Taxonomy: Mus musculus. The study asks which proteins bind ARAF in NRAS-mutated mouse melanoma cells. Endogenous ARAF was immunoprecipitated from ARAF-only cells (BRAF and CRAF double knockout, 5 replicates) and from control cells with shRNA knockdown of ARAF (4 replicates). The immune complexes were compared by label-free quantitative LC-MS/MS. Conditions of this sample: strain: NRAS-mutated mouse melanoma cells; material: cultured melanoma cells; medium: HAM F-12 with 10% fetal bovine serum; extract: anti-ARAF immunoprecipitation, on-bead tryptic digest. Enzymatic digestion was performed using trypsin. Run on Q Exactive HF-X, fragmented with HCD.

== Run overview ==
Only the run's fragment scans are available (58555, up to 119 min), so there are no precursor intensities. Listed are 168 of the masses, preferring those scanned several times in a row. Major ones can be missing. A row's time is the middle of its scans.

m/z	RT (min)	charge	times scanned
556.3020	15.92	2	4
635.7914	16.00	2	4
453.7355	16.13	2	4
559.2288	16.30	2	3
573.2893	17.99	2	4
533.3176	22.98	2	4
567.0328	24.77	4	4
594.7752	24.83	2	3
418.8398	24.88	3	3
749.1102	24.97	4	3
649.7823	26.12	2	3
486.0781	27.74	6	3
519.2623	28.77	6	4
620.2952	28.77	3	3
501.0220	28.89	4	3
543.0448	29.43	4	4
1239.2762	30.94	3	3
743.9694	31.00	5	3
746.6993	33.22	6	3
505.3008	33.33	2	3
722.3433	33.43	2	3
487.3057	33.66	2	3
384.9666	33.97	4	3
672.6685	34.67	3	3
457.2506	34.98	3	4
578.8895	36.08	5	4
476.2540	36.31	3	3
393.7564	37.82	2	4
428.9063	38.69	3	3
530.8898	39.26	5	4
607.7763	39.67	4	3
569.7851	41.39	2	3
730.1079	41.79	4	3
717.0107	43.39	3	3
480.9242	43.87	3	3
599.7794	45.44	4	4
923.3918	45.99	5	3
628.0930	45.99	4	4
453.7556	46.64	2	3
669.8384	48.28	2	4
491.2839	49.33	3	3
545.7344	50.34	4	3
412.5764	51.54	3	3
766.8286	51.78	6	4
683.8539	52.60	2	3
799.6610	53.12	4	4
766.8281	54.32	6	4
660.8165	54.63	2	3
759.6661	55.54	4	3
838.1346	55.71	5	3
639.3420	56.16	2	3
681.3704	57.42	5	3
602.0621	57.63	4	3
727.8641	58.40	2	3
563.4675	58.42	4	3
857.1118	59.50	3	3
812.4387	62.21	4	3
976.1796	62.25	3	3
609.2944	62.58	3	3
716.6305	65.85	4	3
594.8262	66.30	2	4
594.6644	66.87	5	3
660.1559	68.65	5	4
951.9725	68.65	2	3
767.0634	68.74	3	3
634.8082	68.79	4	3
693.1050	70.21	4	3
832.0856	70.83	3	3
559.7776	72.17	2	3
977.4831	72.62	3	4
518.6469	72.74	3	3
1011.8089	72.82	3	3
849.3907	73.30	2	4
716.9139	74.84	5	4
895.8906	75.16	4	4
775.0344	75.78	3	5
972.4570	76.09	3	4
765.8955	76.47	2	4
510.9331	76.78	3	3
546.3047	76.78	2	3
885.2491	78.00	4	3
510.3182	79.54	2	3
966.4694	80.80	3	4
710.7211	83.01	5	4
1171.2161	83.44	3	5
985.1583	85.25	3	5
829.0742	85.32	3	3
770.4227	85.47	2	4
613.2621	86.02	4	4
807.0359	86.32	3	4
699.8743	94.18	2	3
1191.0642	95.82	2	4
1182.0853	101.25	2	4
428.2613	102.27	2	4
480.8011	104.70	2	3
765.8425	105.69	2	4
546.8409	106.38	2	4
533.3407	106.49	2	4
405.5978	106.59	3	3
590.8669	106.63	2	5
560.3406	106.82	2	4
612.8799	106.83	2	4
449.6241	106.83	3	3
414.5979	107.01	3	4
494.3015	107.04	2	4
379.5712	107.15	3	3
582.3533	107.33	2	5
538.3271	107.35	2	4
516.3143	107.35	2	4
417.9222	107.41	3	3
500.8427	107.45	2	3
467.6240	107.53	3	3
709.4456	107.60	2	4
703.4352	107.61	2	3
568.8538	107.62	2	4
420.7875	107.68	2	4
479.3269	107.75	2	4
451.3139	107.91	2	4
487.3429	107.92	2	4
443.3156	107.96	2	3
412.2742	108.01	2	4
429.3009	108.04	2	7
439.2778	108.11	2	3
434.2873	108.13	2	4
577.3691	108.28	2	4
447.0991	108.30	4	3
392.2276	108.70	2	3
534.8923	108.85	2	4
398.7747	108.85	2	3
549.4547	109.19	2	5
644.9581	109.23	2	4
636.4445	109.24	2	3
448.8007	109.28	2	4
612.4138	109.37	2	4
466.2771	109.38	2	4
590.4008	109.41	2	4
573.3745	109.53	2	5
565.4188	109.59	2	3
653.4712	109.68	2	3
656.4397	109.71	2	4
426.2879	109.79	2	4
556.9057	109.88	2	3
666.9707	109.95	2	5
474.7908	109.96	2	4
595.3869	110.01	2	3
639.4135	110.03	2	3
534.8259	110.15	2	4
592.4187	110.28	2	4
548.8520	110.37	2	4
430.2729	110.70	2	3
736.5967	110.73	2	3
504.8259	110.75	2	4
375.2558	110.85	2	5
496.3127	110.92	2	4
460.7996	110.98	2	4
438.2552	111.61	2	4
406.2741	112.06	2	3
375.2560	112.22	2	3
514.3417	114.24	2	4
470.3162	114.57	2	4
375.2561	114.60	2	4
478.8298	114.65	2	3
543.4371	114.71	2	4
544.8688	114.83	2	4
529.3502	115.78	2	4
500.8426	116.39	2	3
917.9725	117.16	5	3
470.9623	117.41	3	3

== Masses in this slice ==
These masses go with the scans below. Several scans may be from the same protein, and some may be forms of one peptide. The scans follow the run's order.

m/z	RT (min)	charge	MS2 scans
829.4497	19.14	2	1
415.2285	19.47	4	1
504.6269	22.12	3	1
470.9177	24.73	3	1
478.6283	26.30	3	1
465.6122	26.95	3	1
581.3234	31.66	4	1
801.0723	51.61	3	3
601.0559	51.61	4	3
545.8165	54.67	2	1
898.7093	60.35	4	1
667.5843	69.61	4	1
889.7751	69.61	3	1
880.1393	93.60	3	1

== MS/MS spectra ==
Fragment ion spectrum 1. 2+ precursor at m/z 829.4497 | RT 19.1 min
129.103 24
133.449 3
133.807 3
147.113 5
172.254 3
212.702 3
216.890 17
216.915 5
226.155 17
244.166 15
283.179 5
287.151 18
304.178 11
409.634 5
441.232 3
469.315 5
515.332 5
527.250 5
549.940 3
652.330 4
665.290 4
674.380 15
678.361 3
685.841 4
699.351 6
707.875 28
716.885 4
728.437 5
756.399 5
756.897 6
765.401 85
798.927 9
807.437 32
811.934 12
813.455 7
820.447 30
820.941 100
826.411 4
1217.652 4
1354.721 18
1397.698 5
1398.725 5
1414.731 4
Candidate sequences:
1. FRHGFREGTTPKPK | 90%
Source protein: Large ribosomal subunit protein eL37 (Rpl37, Q9D823)
Annotation:
129.103 24 y1-H2O+
133.449 3 none
133.807 3 none
147.113 5 y1+
172.254 3 none
212.702 3 none
216.890 17 none
216.915 5 none
226.155 17 y2-H2O+
244.166 15 y2+
283.179 5 none
287.151 18 b2-NH3+
304.178 11 b2+
409.634 5 none
441.232 3 b3+
469.315 5 y4+
515.332 5 none
527.250 5 none
549.940 3 none
652.330 4 none
665.290 4 none
674.380 15 none
678.361 3 none
685.841 4 none
699.351 6 b12-NH3++
707.875 28 b12++
716.885 4 none
728.437 5 y7+
756.399 5 b13++
756.897 6 b13++ M+1
765.401 85 none
798.927 9 none
807.437 32 none
811.934 12 none
813.455 7 none
820.447 30 prec-H2O++
820.941 100 prec-NH3++
826.411 4 none
1217.652 4 y11+
1354.721 18 y12+
1397.698 5 b12-NH3+
1398.725 5 none
1414.731 4 b12+

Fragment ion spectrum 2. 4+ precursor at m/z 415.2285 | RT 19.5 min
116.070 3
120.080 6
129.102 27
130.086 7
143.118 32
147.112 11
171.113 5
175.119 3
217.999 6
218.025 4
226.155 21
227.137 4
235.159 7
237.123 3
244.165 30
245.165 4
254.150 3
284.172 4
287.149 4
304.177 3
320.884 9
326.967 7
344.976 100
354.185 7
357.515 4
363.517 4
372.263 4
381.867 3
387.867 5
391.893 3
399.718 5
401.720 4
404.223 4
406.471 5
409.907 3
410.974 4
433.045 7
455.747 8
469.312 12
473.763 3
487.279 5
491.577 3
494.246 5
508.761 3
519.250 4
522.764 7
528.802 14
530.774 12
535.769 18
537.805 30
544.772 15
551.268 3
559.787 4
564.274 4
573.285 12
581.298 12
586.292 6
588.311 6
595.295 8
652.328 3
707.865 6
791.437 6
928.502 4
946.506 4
The same neutral mass as scan 1, in a different charge state and at about the same time. Shared peaks include scan 1's b2+, b12++, y1+, y2+ and y4+.
Candidate sequences:
1. FRHGFREGTTPKPK | 99%
Source protein: Large ribosomal subunit protein eL37 (Rpl37, Q9D823)
Annotation:
116.070 3 none
120.080 6 immonium F
129.102 27 y1-H2O+
130.086 7 y1-NH3+
143.118 32 none
147.112 11 y1+
171.113 5 none
175.119 3 none
217.999 6 none
218.025 4 none
226.155 21 y2-H2O+
227.137 4 y2-NH3+
235.159 7 y4++
237.123 3 none
244.165 30 y2+
245.165 4 none
254.150 3 none
284.172 4 none
287.149 4 b2-NH3+
304.177 3 b2+
320.884 9 none
326.967 7 none
344.976 100 none
354.185 7 none
357.515 4 none
363.517 4 b9+++
372.263 4 y3+
381.867 3 none
387.867 5 none
391.893 3 none
399.718 5 none
401.720 4 none
404.223 4 none
406.471 5 none
409.907 3 none
410.974 4 prec-NH3++++
433.045 7 none
455.747 8 none
469.312 12 y4+
473.763 3 none
487.279 5 none
491.577 3 none
494.246 5 b8++
508.761 3 none
519.250 4 none
522.764 7 none
528.802 14 none
530.774 12 none
535.769 18 b9-H2O++
537.805 30 none
544.772 15 b9++
551.268 3 none
559.787 4 none
564.274 4 none
573.285 12 none
581.298 12 none
586.292 6 b10-H2O++
588.311 6 none
595.295 8 b10++
652.328 3 none
707.865 6 b12++
791.437 6 none
928.502 4 none
946.506 4 none

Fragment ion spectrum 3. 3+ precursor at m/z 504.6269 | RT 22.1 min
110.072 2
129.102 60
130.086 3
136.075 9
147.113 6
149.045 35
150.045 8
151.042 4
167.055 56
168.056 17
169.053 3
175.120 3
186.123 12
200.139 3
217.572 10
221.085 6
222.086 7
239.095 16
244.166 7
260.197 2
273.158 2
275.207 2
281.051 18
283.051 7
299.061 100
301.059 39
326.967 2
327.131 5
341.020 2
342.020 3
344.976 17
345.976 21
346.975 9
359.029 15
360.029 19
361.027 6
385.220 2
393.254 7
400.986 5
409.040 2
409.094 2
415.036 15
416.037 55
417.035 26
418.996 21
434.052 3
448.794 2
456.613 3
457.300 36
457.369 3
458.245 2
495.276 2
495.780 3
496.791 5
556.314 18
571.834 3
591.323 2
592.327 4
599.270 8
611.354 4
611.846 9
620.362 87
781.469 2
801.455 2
Candidate sequences:
1. SGKPGGDVRERIIK | 90%
Source protein: Succinyl-CoA:3-ketoacid coenzyme A transferase 1, mitochondrial (Oxct1, Q9D0K2)
Annotation:
110.072 2 none
129.102 60 y1-H2O+
130.086 3 y1-NH3+
136.075 9 none
147.113 6 y1+
149.045 35 none
150.045 8 none
151.042 4 none
167.055 56 none
168.056 17 none
169.053 3 none
175.120 3 none
186.123 12 none
200.139 3 none
217.572 10 none
221.085 6 none
222.086 7 none
239.095 16 none
244.166 7 none
260.197 2 y2+
273.158 2 b3+
275.207 2 none
281.051 18 none
283.051 7 none
299.061 100 none
301.059 39 none
326.967 2 none
327.131 5 none
341.020 2 none
342.020 3 none
344.976 17 none
345.976 21 none
346.975 9 none
359.029 15 none
360.029 19 none
361.027 6 none
385.220 2 none
393.254 7 none
400.986 5 none
409.040 2 none
409.094 2 none
415.036 15 none
416.037 55 none
417.035 26 none
418.996 21 none
434.052 3 none
448.794 2 none
456.613 3 none
457.300 36 y7++
457.369 3 none
458.245 2 none
495.276 2 none
495.780 3 none
496.791 5 none
556.314 18 none
571.834 3 y10++
591.323 2 none
592.327 4 none
599.270 8 b7+
611.354 4 y11-H2O++
611.846 9 y11-NH3++
620.362 87 y11++
781.469 2 none
801.455 2 none

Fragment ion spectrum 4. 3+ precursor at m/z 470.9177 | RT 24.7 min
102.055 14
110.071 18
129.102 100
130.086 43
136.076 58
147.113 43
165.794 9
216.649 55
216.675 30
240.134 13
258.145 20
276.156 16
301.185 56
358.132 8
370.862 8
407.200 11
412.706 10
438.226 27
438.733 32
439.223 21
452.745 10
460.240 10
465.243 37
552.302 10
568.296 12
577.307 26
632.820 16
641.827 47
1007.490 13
Candidate sequences:
1. KEFRNPSIYEK | 99%
Source protein: SAP30-binding protein (Sap30bp, Q02614)
Annotation:
102.055 14 immonium E
110.071 18 none
129.102 100 y1-H2O+
130.086 43 y1-NH3+
136.076 58 immonium Y
147.113 43 y1+
165.794 9 none
216.649 55 none
216.675 30 none
240.134 13 b2-H2O+
258.145 20 b2+
276.156 16 y2+
301.185 56 none
358.132 8 none
370.862 8 none
407.200 11 none
412.706 10 none
438.226 27 none
438.733 32 none
439.223 21 y3+
452.745 10 none
460.240 10 none
465.243 37 prec-NH3+++
552.302 10 y4+
568.296 12 b9++
577.307 26 y9++
632.820 16 b10++
641.827 47 y10++
1007.490 13 none

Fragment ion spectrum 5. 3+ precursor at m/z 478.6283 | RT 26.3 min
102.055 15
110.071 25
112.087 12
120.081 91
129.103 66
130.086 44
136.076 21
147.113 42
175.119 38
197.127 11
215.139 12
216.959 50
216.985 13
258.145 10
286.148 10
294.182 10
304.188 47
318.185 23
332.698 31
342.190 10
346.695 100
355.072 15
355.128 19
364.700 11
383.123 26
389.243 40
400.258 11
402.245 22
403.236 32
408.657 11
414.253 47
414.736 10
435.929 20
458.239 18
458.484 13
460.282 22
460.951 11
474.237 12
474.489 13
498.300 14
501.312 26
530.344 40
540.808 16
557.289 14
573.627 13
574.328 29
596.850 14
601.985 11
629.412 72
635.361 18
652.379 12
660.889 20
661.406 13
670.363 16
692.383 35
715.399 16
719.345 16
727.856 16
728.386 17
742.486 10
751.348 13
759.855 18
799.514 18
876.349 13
Candidate sequences:
1. IIRDHGLVNLRK | 99%
Source protein: Transcriptional adapter 2-alpha (Tada2a, Q8CHV6)
Annotation:
102.055 15 none
110.071 25 immonium H
112.087 12 immonium R-NH3
120.081 91 none
129.103 66 y1-H2O+
130.086 44 y1-NH3+
136.076 21 none
147.113 42 y1+
175.119 38 none
197.127 11 none
215.139 12 none
216.959 50 none
216.985 13 none
258.145 10 none
286.148 10 none
294.182 10 none
304.188 47 none
318.185 23 b5++
332.698 31 none
342.190 10 none
346.695 100 b6++
355.072 15 none
355.128 19 none
364.700 11 none
383.123 26 none
389.243 40 none
400.258 11 y7++
402.245 22 none
403.236 32 b7++
408.657 11 none
414.253 47 none
414.736 10 none
435.929 20 none
458.239 18 none
458.484 13 none
460.282 22 y8-NH3++
460.951 11 none
474.237 12 none
474.489 13 none
498.300 14 b4+
501.312 26 none
530.344 40 y4+
540.808 16 none
557.289 14 none
573.627 13 none
574.328 29 none
596.850 14 none
601.985 11 none
629.412 72 y5+
635.361 18 b5+
652.379 12 y11-NH3++
660.889 20 y11++
661.406 13 none
670.363 16 none
692.383 35 b6+
715.399 16 none
719.345 16 none
727.856 16 none
728.386 17 none
742.486 10 y6+
751.348 13 none
759.855 18 none
799.514 18 y7+
876.349 13 none

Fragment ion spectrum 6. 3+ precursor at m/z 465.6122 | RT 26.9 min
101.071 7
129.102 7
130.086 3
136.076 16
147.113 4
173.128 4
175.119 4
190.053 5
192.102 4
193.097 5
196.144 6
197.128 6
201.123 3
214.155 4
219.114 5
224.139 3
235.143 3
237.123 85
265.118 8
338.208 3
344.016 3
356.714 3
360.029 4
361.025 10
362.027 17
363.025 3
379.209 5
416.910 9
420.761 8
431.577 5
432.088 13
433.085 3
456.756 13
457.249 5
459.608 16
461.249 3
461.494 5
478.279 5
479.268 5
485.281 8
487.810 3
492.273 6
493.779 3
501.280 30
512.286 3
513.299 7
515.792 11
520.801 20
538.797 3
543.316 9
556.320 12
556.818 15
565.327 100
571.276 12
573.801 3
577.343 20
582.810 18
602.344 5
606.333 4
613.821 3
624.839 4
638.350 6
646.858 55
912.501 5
Candidate sequences:
1. QLLAEGINRPRK | 90%
Source protein: DNA topoisomerase 3-beta-1 (Top3b, Q9Z321)
Annotation:
101.071 7 a1+
129.102 7 y1-H2O+
130.086 3 y1-NH3+
136.076 16 none
147.113 4 y1+
173.128 4 none
175.119 4 none
190.053 5 none
192.102 4 none
193.097 5 none
196.144 6 none
197.128 6 none
201.123 3 none
214.155 4 a2+
219.114 5 none
224.139 3 b2-H2O+
235.143 3 none
237.123 85 none
265.118 8 none
338.208 3 b3-NH3+
344.016 3 none
356.714 3 none
360.029 4 none
361.025 10 none
362.027 17 none
363.025 3 none
379.209 5 none
416.910 9 none
420.761 8 y7++
431.577 5 none
432.088 13 none
433.085 3 none
456.756 13 none
457.249 5 none
459.608 16 prec-H2O+++
461.249 3 none
461.494 5 none
478.279 5 none
479.268 5 none
485.281 8 y8++
487.810 3 none
492.273 6 none
493.779 3 none
501.280 30 none
512.286 3 y9-NH3++
513.299 7 none
515.792 11 none
520.801 20 y9++
538.797 3 none
543.316 9 none
556.320 12 none
556.818 15 none
565.327 100 none
571.276 12 none
573.801 3 none
577.343 20 y10++
582.810 18 none
602.344 5 none
606.333 4 none
613.821 3 none
624.839 4 none
638.350 6 none
646.858 55 none
912.501 5 none

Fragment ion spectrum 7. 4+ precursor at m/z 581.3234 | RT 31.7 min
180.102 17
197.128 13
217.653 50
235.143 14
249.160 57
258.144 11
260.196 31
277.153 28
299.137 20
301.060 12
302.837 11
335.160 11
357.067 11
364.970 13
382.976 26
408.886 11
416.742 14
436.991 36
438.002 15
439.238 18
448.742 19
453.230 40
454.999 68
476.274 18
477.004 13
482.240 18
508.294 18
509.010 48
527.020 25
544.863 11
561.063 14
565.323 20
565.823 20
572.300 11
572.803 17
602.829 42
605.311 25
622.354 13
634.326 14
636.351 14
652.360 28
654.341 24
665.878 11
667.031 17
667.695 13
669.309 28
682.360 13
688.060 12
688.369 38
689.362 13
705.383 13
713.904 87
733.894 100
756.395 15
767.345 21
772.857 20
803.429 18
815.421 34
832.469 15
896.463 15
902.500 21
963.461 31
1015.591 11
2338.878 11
Candidate sequences:
1. IM[Oxidation]HRDVKPSNILVNSRGEIK | 90%
Source protein: Dual specificity mitogen-activated protein kinase kinase 1 (Map2k1, P31938) (or a close relative)
Annotation:
180.102 17 none
197.128 13 b2-CH4SO+
217.653 50 none
235.143 14 none
249.160 57 none
258.144 11 none
260.196 31 y2+
277.153 28 none
299.137 20 none
301.060 12 none
302.837 11 none
335.160 11 b5++
357.067 11 none
364.970 13 none
382.976 26 none
408.886 11 none
416.742 14 none
436.991 36 none
438.002 15 none
439.238 18 none
448.742 19 b7++
453.230 40 none
454.999 68 none
476.274 18 y13+++
477.004 13 none
482.240 18 none
508.294 18 y9++
509.010 48 none
527.020 25 none
544.863 11 none
561.063 14 none
565.323 20 prec-CH4SO++++
565.823 20 none
572.300 11 none
572.803 17 none
602.829 42 none
605.311 25 b5-CH4SO+
622.354 13 none
634.326 14 none
636.351 14 none
652.360 28 none
654.341 24 b11++
665.878 11 none
667.031 17 none
667.695 13 none
669.309 28 b5+
682.360 13 none
688.060 12 y18+++
688.369 38 b18+++
689.362 13 none
705.383 13 y13-NH3++
713.904 87 y13++
733.894 100 none
756.395 15 none
767.345 21 none
772.857 20 none
803.429 18 y7+
815.421 34 none
832.469 15 none
896.463 15 b7+
902.500 21 y8+
963.461 31 none
1015.591 11 y9+
2338.878 11 none

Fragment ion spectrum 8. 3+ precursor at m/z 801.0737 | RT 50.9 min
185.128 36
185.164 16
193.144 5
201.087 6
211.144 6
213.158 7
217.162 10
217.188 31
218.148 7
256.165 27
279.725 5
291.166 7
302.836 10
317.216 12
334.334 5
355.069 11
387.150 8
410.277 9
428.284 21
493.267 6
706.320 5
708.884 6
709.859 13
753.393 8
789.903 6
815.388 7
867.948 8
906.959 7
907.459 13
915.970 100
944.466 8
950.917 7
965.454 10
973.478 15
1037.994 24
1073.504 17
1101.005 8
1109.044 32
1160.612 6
Candidate sequences:
1. AIAAEDPSLDFRNNPTKEDLGK | 90%
Source protein: KAT8 regulatory NSL complex subunit 1 (Kansl1, Q80TG1)
Annotation:
185.128 36 b2+
185.164 16 none
193.144 5 none
201.087 6 internal AE
211.144 6 none
213.158 7 none
217.162 10 none
217.188 31 none
218.148 7 none
256.165 27 b3+
279.725 5 none
291.166 7 none
302.836 10 none
317.216 12 y3+
334.334 5 none
355.069 11 none
387.150 8 internal AAED
410.277 9 none
428.284 21 none
493.267 6 none
706.320 5 none
708.884 6 none
709.859 13 y12++
753.393 8 none
789.903 6 none
815.388 7 none
867.948 8 none
906.959 7 y16-H2O++
907.459 13 y16-NH3++
915.970 100 y16++
944.466 8 none
950.917 7 none
965.454 10 b10-H2O+
973.478 15 y17++
1037.994 24 y18++
1073.504 17 y19++
1101.005 8 none
1109.044 32 y20++
1160.612 6 none

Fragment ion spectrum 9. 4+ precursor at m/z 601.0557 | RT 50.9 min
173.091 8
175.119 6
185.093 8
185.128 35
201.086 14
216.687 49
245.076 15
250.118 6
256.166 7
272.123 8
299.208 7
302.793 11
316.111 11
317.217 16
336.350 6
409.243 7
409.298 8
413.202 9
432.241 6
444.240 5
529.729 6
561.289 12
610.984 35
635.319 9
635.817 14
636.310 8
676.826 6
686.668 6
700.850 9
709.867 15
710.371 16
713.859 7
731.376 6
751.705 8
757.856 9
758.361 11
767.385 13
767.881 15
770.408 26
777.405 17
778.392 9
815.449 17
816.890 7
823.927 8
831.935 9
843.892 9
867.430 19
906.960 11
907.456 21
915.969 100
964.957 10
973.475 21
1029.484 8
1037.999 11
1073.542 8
Same neutral mass as scan 8, in a different charge state and at about the same time. Shared peaks include that scan's b2+, b3+, y3+, y12++, y16++, y17++ and y18++.
Candidate sequences:
1. AIAAEDPSLDFRNNPTKEDLGK | 99%
Source protein: KAT8 regulatory NSL complex subunit 1 (Kansl1, Q80TG1)
Annotation:
173.091 8 internal AE-CO
175.119 6 none
185.093 8 internal PS
185.128 35 b2+
201.086 14 internal AE
216.687 49 none
245.076 15 internal ED
250.118 6 none
256.166 7 b3+
272.123 8 internal AAE
299.208 7 y3-H2O+
302.793 11 none
316.111 11 internal AED
317.217 16 y3+
336.350 6 none
409.243 7 none
409.298 8 none
413.202 9 internal DPSL
432.241 6 y4+
444.240 5 y8++
529.729 6 none
561.289 12 y5+
610.984 35 y16+++
635.319 9 b12-NH3++
635.817 14 b12-NH3++ M+1
636.310 8 none
676.826 6 none
686.668 6 none
700.850 9 b13++
709.867 15 y12++
710.371 16 y12++ M+1
713.859 7 none
731.376 6 none
751.705 8 none
757.856 9 b14++
758.361 11 b14++ M+1
767.385 13 y13++
767.881 15 y13++ M+1
770.408 26 none
777.405 17 y21+++
778.392 9 none
815.449 17 none
816.890 7 none
823.927 8 y14++
831.935 9 none
843.892 9 none
867.430 19 y15++
906.960 11 y16-H2O++
907.456 21 y16-NH3++
915.969 100 y16++
964.957 10 y17-NH3++
973.475 21 y17++
1029.484 8 y18-NH3++
1037.999 11 y18++
1073.542 8 y19++

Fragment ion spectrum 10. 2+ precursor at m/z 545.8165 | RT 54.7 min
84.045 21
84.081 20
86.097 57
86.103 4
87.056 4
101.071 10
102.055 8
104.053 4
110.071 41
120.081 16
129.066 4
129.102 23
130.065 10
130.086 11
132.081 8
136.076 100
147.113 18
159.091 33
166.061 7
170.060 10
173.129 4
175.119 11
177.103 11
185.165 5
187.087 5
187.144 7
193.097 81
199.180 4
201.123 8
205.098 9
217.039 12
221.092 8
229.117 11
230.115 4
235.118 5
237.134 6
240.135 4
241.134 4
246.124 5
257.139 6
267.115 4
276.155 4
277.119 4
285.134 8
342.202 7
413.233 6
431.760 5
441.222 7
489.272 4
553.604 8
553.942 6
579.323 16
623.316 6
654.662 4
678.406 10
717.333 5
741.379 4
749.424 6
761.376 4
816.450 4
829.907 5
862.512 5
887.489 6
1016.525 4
Candidate sequences:
1. LDLAVFKER | 99%
Source protein: Isoform 3 of 2-oxoglutarate dehydrogenase complex component E1 (Ogdh, Q60597-3)
Annotation:
84.045 21 immonium E-H2O
84.081 20 immonium K-NH3
86.097 57 immonium L/I
86.103 4 none
87.056 4 none
101.071 10 none
102.055 8 immonium E
104.053 4 none
110.071 41 none
120.081 16 immonium F
129.066 4 none
129.102 23 none
130.065 10 none
130.086 11 none
132.081 8 none
136.076 100 none
147.113 18 none
159.091 33 none
166.061 7 none
170.060 10 none
173.129 4 none
175.119 11 y1+
177.103 11 none
185.165 5 none
187.087 5 none
187.144 7 none
193.097 81 none
199.180 4 none
201.123 8 a2+
205.098 9 none
217.039 12 none
221.092 8 none
229.117 11 b2+
230.115 4 none
235.118 5 none
237.134 6 none
240.135 4 none
241.134 4 none
246.124 5 none
257.139 6 none
267.115 4 none
276.155 4 none
277.119 4 none
285.134 8 none
342.202 7 b3+
413.233 6 none
431.760 5 y7++
441.222 7 none
489.272 4 y8++
553.604 8 none
553.942 6 none
579.323 16 y4+
623.316 6 none
654.662 4 none
678.406 10 none
717.333 5 none
741.379 4 none
749.424 6 y6+
761.376 4 none
816.450 4 none
829.907 5 none
862.512 5 y7+
887.489 6 none
1016.525 4 none

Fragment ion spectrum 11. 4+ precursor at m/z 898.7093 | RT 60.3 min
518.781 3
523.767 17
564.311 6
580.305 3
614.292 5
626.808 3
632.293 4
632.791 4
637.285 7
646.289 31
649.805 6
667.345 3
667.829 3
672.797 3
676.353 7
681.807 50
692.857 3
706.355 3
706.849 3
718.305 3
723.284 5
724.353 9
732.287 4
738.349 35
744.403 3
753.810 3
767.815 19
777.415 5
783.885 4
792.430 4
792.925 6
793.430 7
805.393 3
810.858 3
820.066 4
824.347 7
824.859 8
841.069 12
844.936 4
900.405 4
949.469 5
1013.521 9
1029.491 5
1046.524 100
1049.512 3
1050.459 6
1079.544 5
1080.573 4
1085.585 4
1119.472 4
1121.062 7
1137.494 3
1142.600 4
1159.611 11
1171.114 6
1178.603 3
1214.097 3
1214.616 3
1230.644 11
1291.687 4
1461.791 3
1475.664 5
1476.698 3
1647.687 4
Candidate sequences:
1. TDHGRDKLIESVSQPSENHGILVSNITESLSTK | 90%
Source protein: KAT8 regulatory NSL complex subunit 1 (Kansl1, Q80TG1)
Annotation:
518.781 3 b9++
523.767 17 none
564.311 6 none
580.305 3 none
614.292 5 none
626.808 3 b11++
632.293 4 none
632.791 4 none
637.285 7 none
646.289 31 none
649.805 6 none
667.345 3 b12-H2O++
667.829 3 b12-NH3++
672.797 3 none
676.353 7 b12++
681.807 50 none
692.857 3 none
706.355 3 none
706.849 3 none
718.305 3 none
723.284 5 none
724.353 9 none
732.287 4 none
738.349 35 none
744.403 3 none
753.810 3 none
767.815 19 none
777.415 5 none
783.885 4 b14++
792.430 4 none
792.925 6 none
793.430 7 none
805.393 3 b22+++
810.858 3 none
820.066 4 none
824.347 7 none
824.859 8 none
841.069 12 none
844.936 4 none
900.405 4 none
949.469 5 none
1013.521 9 y19++
1029.491 5 none
1046.524 100 none
1049.512 3 none
1050.459 6 none
1079.544 5 y10+
1080.573 4 none
1085.585 4 none
1119.472 4 none
1121.062 7 y21++
1137.494 3 none
1142.600 4 none
1159.611 11 none
1171.114 6 none
1178.603 3 y11+
1214.097 3 y23++
1214.616 3 none
1230.644 11 none
1291.687 4 y12+
1461.791 3 y14+
1475.664 5 none
1476.698 3 none
1647.687 4 none

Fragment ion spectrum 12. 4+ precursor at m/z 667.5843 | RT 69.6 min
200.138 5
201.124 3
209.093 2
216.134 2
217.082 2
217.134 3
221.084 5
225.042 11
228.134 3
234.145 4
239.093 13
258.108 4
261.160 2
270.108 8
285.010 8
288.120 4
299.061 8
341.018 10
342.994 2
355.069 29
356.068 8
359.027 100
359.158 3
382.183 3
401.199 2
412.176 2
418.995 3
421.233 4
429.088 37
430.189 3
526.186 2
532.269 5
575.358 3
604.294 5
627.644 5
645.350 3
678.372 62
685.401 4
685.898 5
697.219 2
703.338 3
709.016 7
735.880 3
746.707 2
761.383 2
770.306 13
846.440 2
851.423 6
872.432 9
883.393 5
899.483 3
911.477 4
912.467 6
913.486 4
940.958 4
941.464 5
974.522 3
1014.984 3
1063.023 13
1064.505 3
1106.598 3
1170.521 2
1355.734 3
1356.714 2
Candidate sequences:
1. AADTAIPFHSADDPPRPAFDSLLSR | 90%
Source protein: Transcriptional adapter 2-alpha (Tada2a, Q8CHV6)
Annotation:
200.138 5 none
201.124 3 none
209.093 2 none
216.134 2 none
217.082 2 none
217.134 3 none
221.084 5 none
225.042 11 none
228.134 3 none
234.145 4 none
239.093 13 none
258.108 4 b3+
261.160 2 none
270.108 8 internal ADT-H2O
285.010 8 none
288.120 4 internal ADT
299.061 8 none
341.018 10 none
342.994 2 none
355.069 29 none
356.068 8 none
359.027 100 none
359.158 3 b4+
382.183 3 internal PFH
401.199 2 internal DTAI
412.176 2 b5-H2O+
418.995 3 none
421.233 4 none
429.088 37 none
430.189 3 b5+
526.186 2 none
532.269 5 none
575.358 3 y5+
604.294 5 none
627.644 5 y17+++
645.350 3 none
678.372 62 y12++
685.401 4 none
685.898 5 none
697.219 2 none
703.338 3 none
709.016 7 y19+++
735.880 3 y13++
746.707 2 y20+++
761.383 2 none
770.306 13 none
846.440 2 none
851.423 6 none
872.432 9 y16++
883.393 5 none
899.483 3 none
911.477 4 none
912.467 6 none
913.486 4 none
940.958 4 y17++
941.464 5 y17++ M+1
974.522 3 none
1014.984 3 none
1063.023 13 y19++
1064.505 3 b11-H2O+
1106.598 3 none
1170.521 2 none
1355.734 3 y12+
1356.714 2 none

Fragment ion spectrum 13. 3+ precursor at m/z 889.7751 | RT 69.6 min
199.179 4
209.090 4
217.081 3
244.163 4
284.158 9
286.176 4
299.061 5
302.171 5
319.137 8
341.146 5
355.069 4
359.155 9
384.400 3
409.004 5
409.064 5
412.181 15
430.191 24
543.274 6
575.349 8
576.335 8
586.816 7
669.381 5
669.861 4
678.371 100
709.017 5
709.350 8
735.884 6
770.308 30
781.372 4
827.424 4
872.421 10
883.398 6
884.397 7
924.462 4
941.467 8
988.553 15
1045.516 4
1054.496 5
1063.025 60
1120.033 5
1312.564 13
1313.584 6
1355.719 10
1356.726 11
The same neutral mass as scan 12, in a different charge state and at about the same time. Recurring here: scan 12's b4+, b5+, y5+, y12+, y12++, y13++, y16++ and y19++.
Candidate sequences:
1. AADTAIPFHSADDPPRPAFDSLLSR | 90%
Source protein: Transcriptional adapter 2-alpha (Tada2a, Q8CHV6)
Annotation:
199.179 4 none
209.090 4 none
217.081 3 internal DT
244.163 4 none
284.158 9 none
286.176 4 internal TAI
299.061 5 none
302.171 5 none
319.137 8 none
341.146 5 b4-H2O+
355.069 4 none
359.155 9 b4+
384.400 3 none
409.004 5 none
409.064 5 none
412.181 15 b5-H2O+
430.191 24 b5+
543.274 6 b6+
575.349 8 y5+
576.335 8 none
586.816 7 none
669.381 5 none
669.861 4 y12-NH3++
678.371 100 y12++
709.017 5 none
709.350 8 none
735.884 6 y13++
770.308 30 none
781.372 4 none
827.424 4 none
872.421 10 y16++
883.398 6 none
884.397 7 none
924.462 4 b9+
941.467 8 none
988.553 15 none
1045.516 4 none
1054.496 5 y19-NH3++
1063.025 60 y19++
1120.033 5 none
1312.564 13 b13+
1313.584 6 none
1355.719 10 y12+
1356.726 11 y12+ M+1

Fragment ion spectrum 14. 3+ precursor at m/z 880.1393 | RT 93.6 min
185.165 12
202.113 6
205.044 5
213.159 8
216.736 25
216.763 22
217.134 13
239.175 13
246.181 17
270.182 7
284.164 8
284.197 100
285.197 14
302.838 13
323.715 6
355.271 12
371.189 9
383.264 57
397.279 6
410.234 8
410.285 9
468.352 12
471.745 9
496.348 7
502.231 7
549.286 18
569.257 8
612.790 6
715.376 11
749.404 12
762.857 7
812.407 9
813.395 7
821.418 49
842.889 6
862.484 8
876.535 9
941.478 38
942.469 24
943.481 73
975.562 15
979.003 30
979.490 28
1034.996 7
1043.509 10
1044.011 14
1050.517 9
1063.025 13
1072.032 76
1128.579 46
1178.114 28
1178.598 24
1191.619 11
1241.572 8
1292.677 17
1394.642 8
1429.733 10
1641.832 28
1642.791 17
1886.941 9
Candidate sequences:
1. GLIVLGEAPFPDHTTDLLSLSSEVK | 99%
Source protein: KAT8 regulatory NSL complex subunit 1 (Kansl1, Q80TG1)
Annotation:
185.165 12 internal IV-CO
202.113 6 none
205.044 5 none
213.159 8 internal IV
216.736 25 none
216.763 22 none
217.134 13 none
239.175 13 none
246.181 17 y2+
270.182 7 internal VLG
284.164 8 none
284.197 100 b3+
285.197 14 none
302.838 13 none
323.715 6 none
355.271 12 a4+
371.189 9 internal LGEA
383.264 57 b4+
397.279 6 none
410.234 8 none
410.285 9 none
468.352 12 a5+
471.745 9 none
496.348 7 b5+
502.231 7 none
549.286 18 y5+
569.257 8 none
612.790 6 none
715.376 11 y13++
749.404 12 y7+
762.857 7 none
812.407 9 y15-H2O++
813.395 7 none
821.418 49 y15++
842.889 6 none
862.484 8 y8+
876.535 9 none
941.478 38 none
942.469 24 none
943.481 73 y17++
975.562 15 y9+
979.003 30 y18++
979.490 28 none
1034.996 7 y19-NH3++
1043.509 10 y19++
1044.011 14 y19++ M+1
1050.517 9 none
1063.025 13 y20-H2O++
1072.032 76 y20++
1128.579 46 y21++
1178.114 28 y22++
1178.598 24 none
1191.619 11 b12-H2O+
1241.572 8 none
1292.677 17 y12+
1394.642 8 none
1429.733 10 y13+
1641.832 28 y15+
1642.791 17 none
1886.941 9 none

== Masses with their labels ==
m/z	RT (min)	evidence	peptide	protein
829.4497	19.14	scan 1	FRHGFREGTTPKPK	Rpl37
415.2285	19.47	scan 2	FRHGFREGTTPKPK	Rpl37
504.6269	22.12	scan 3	SGKPGGDVRERIIK	Oxct1
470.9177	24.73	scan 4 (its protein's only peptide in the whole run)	KEFRNPSIYEK	Sap30bp (rests on one peptide)
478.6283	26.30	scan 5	IIRDHGLVNLRK	Tada2a
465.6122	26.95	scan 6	QLLAEGINRPRK	Top3b
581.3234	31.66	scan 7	IM[Oxidation]HRDVKPSNILVNSRGEIK	Map2k1 (or a close relative)
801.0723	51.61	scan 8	AIAAEDPSLDFRNNPTKEDLGK	Kansl1
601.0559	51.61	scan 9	AIAAEDPSLDFRNNPTKEDLGK	Kansl1
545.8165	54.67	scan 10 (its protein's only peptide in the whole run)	LDLAVFKER	Ogdh (rests on one peptide)
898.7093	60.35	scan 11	TDHGRDKLIESVSQPSENHGILVSNITESLSTK	Kansl1
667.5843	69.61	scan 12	AADTAIPFHSADDPPRPAFDSLLSR	Tada2a
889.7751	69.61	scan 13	AADTAIPFHSADDPPRPAFDSLLSR	Tada2a
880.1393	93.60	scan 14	GLIVLGEAPFPDHTTDLLSLSSEVK	Kansl1

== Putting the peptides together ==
- Scans 5, 12 and 13: 2 peptides of Transcriptional adapter 2-alpha (Tada2a, Q8CHV6). These scans cover residues 139-163 and 224-235 of its 443 residues.
- Scans 8, 9, 11 and 14: 3 peptides of KAT8 regulatory NSL complex subunit 1 (Kansl1, Q80TG1). These scans cover residues 53-74 and 478-535 of its 1036 residues.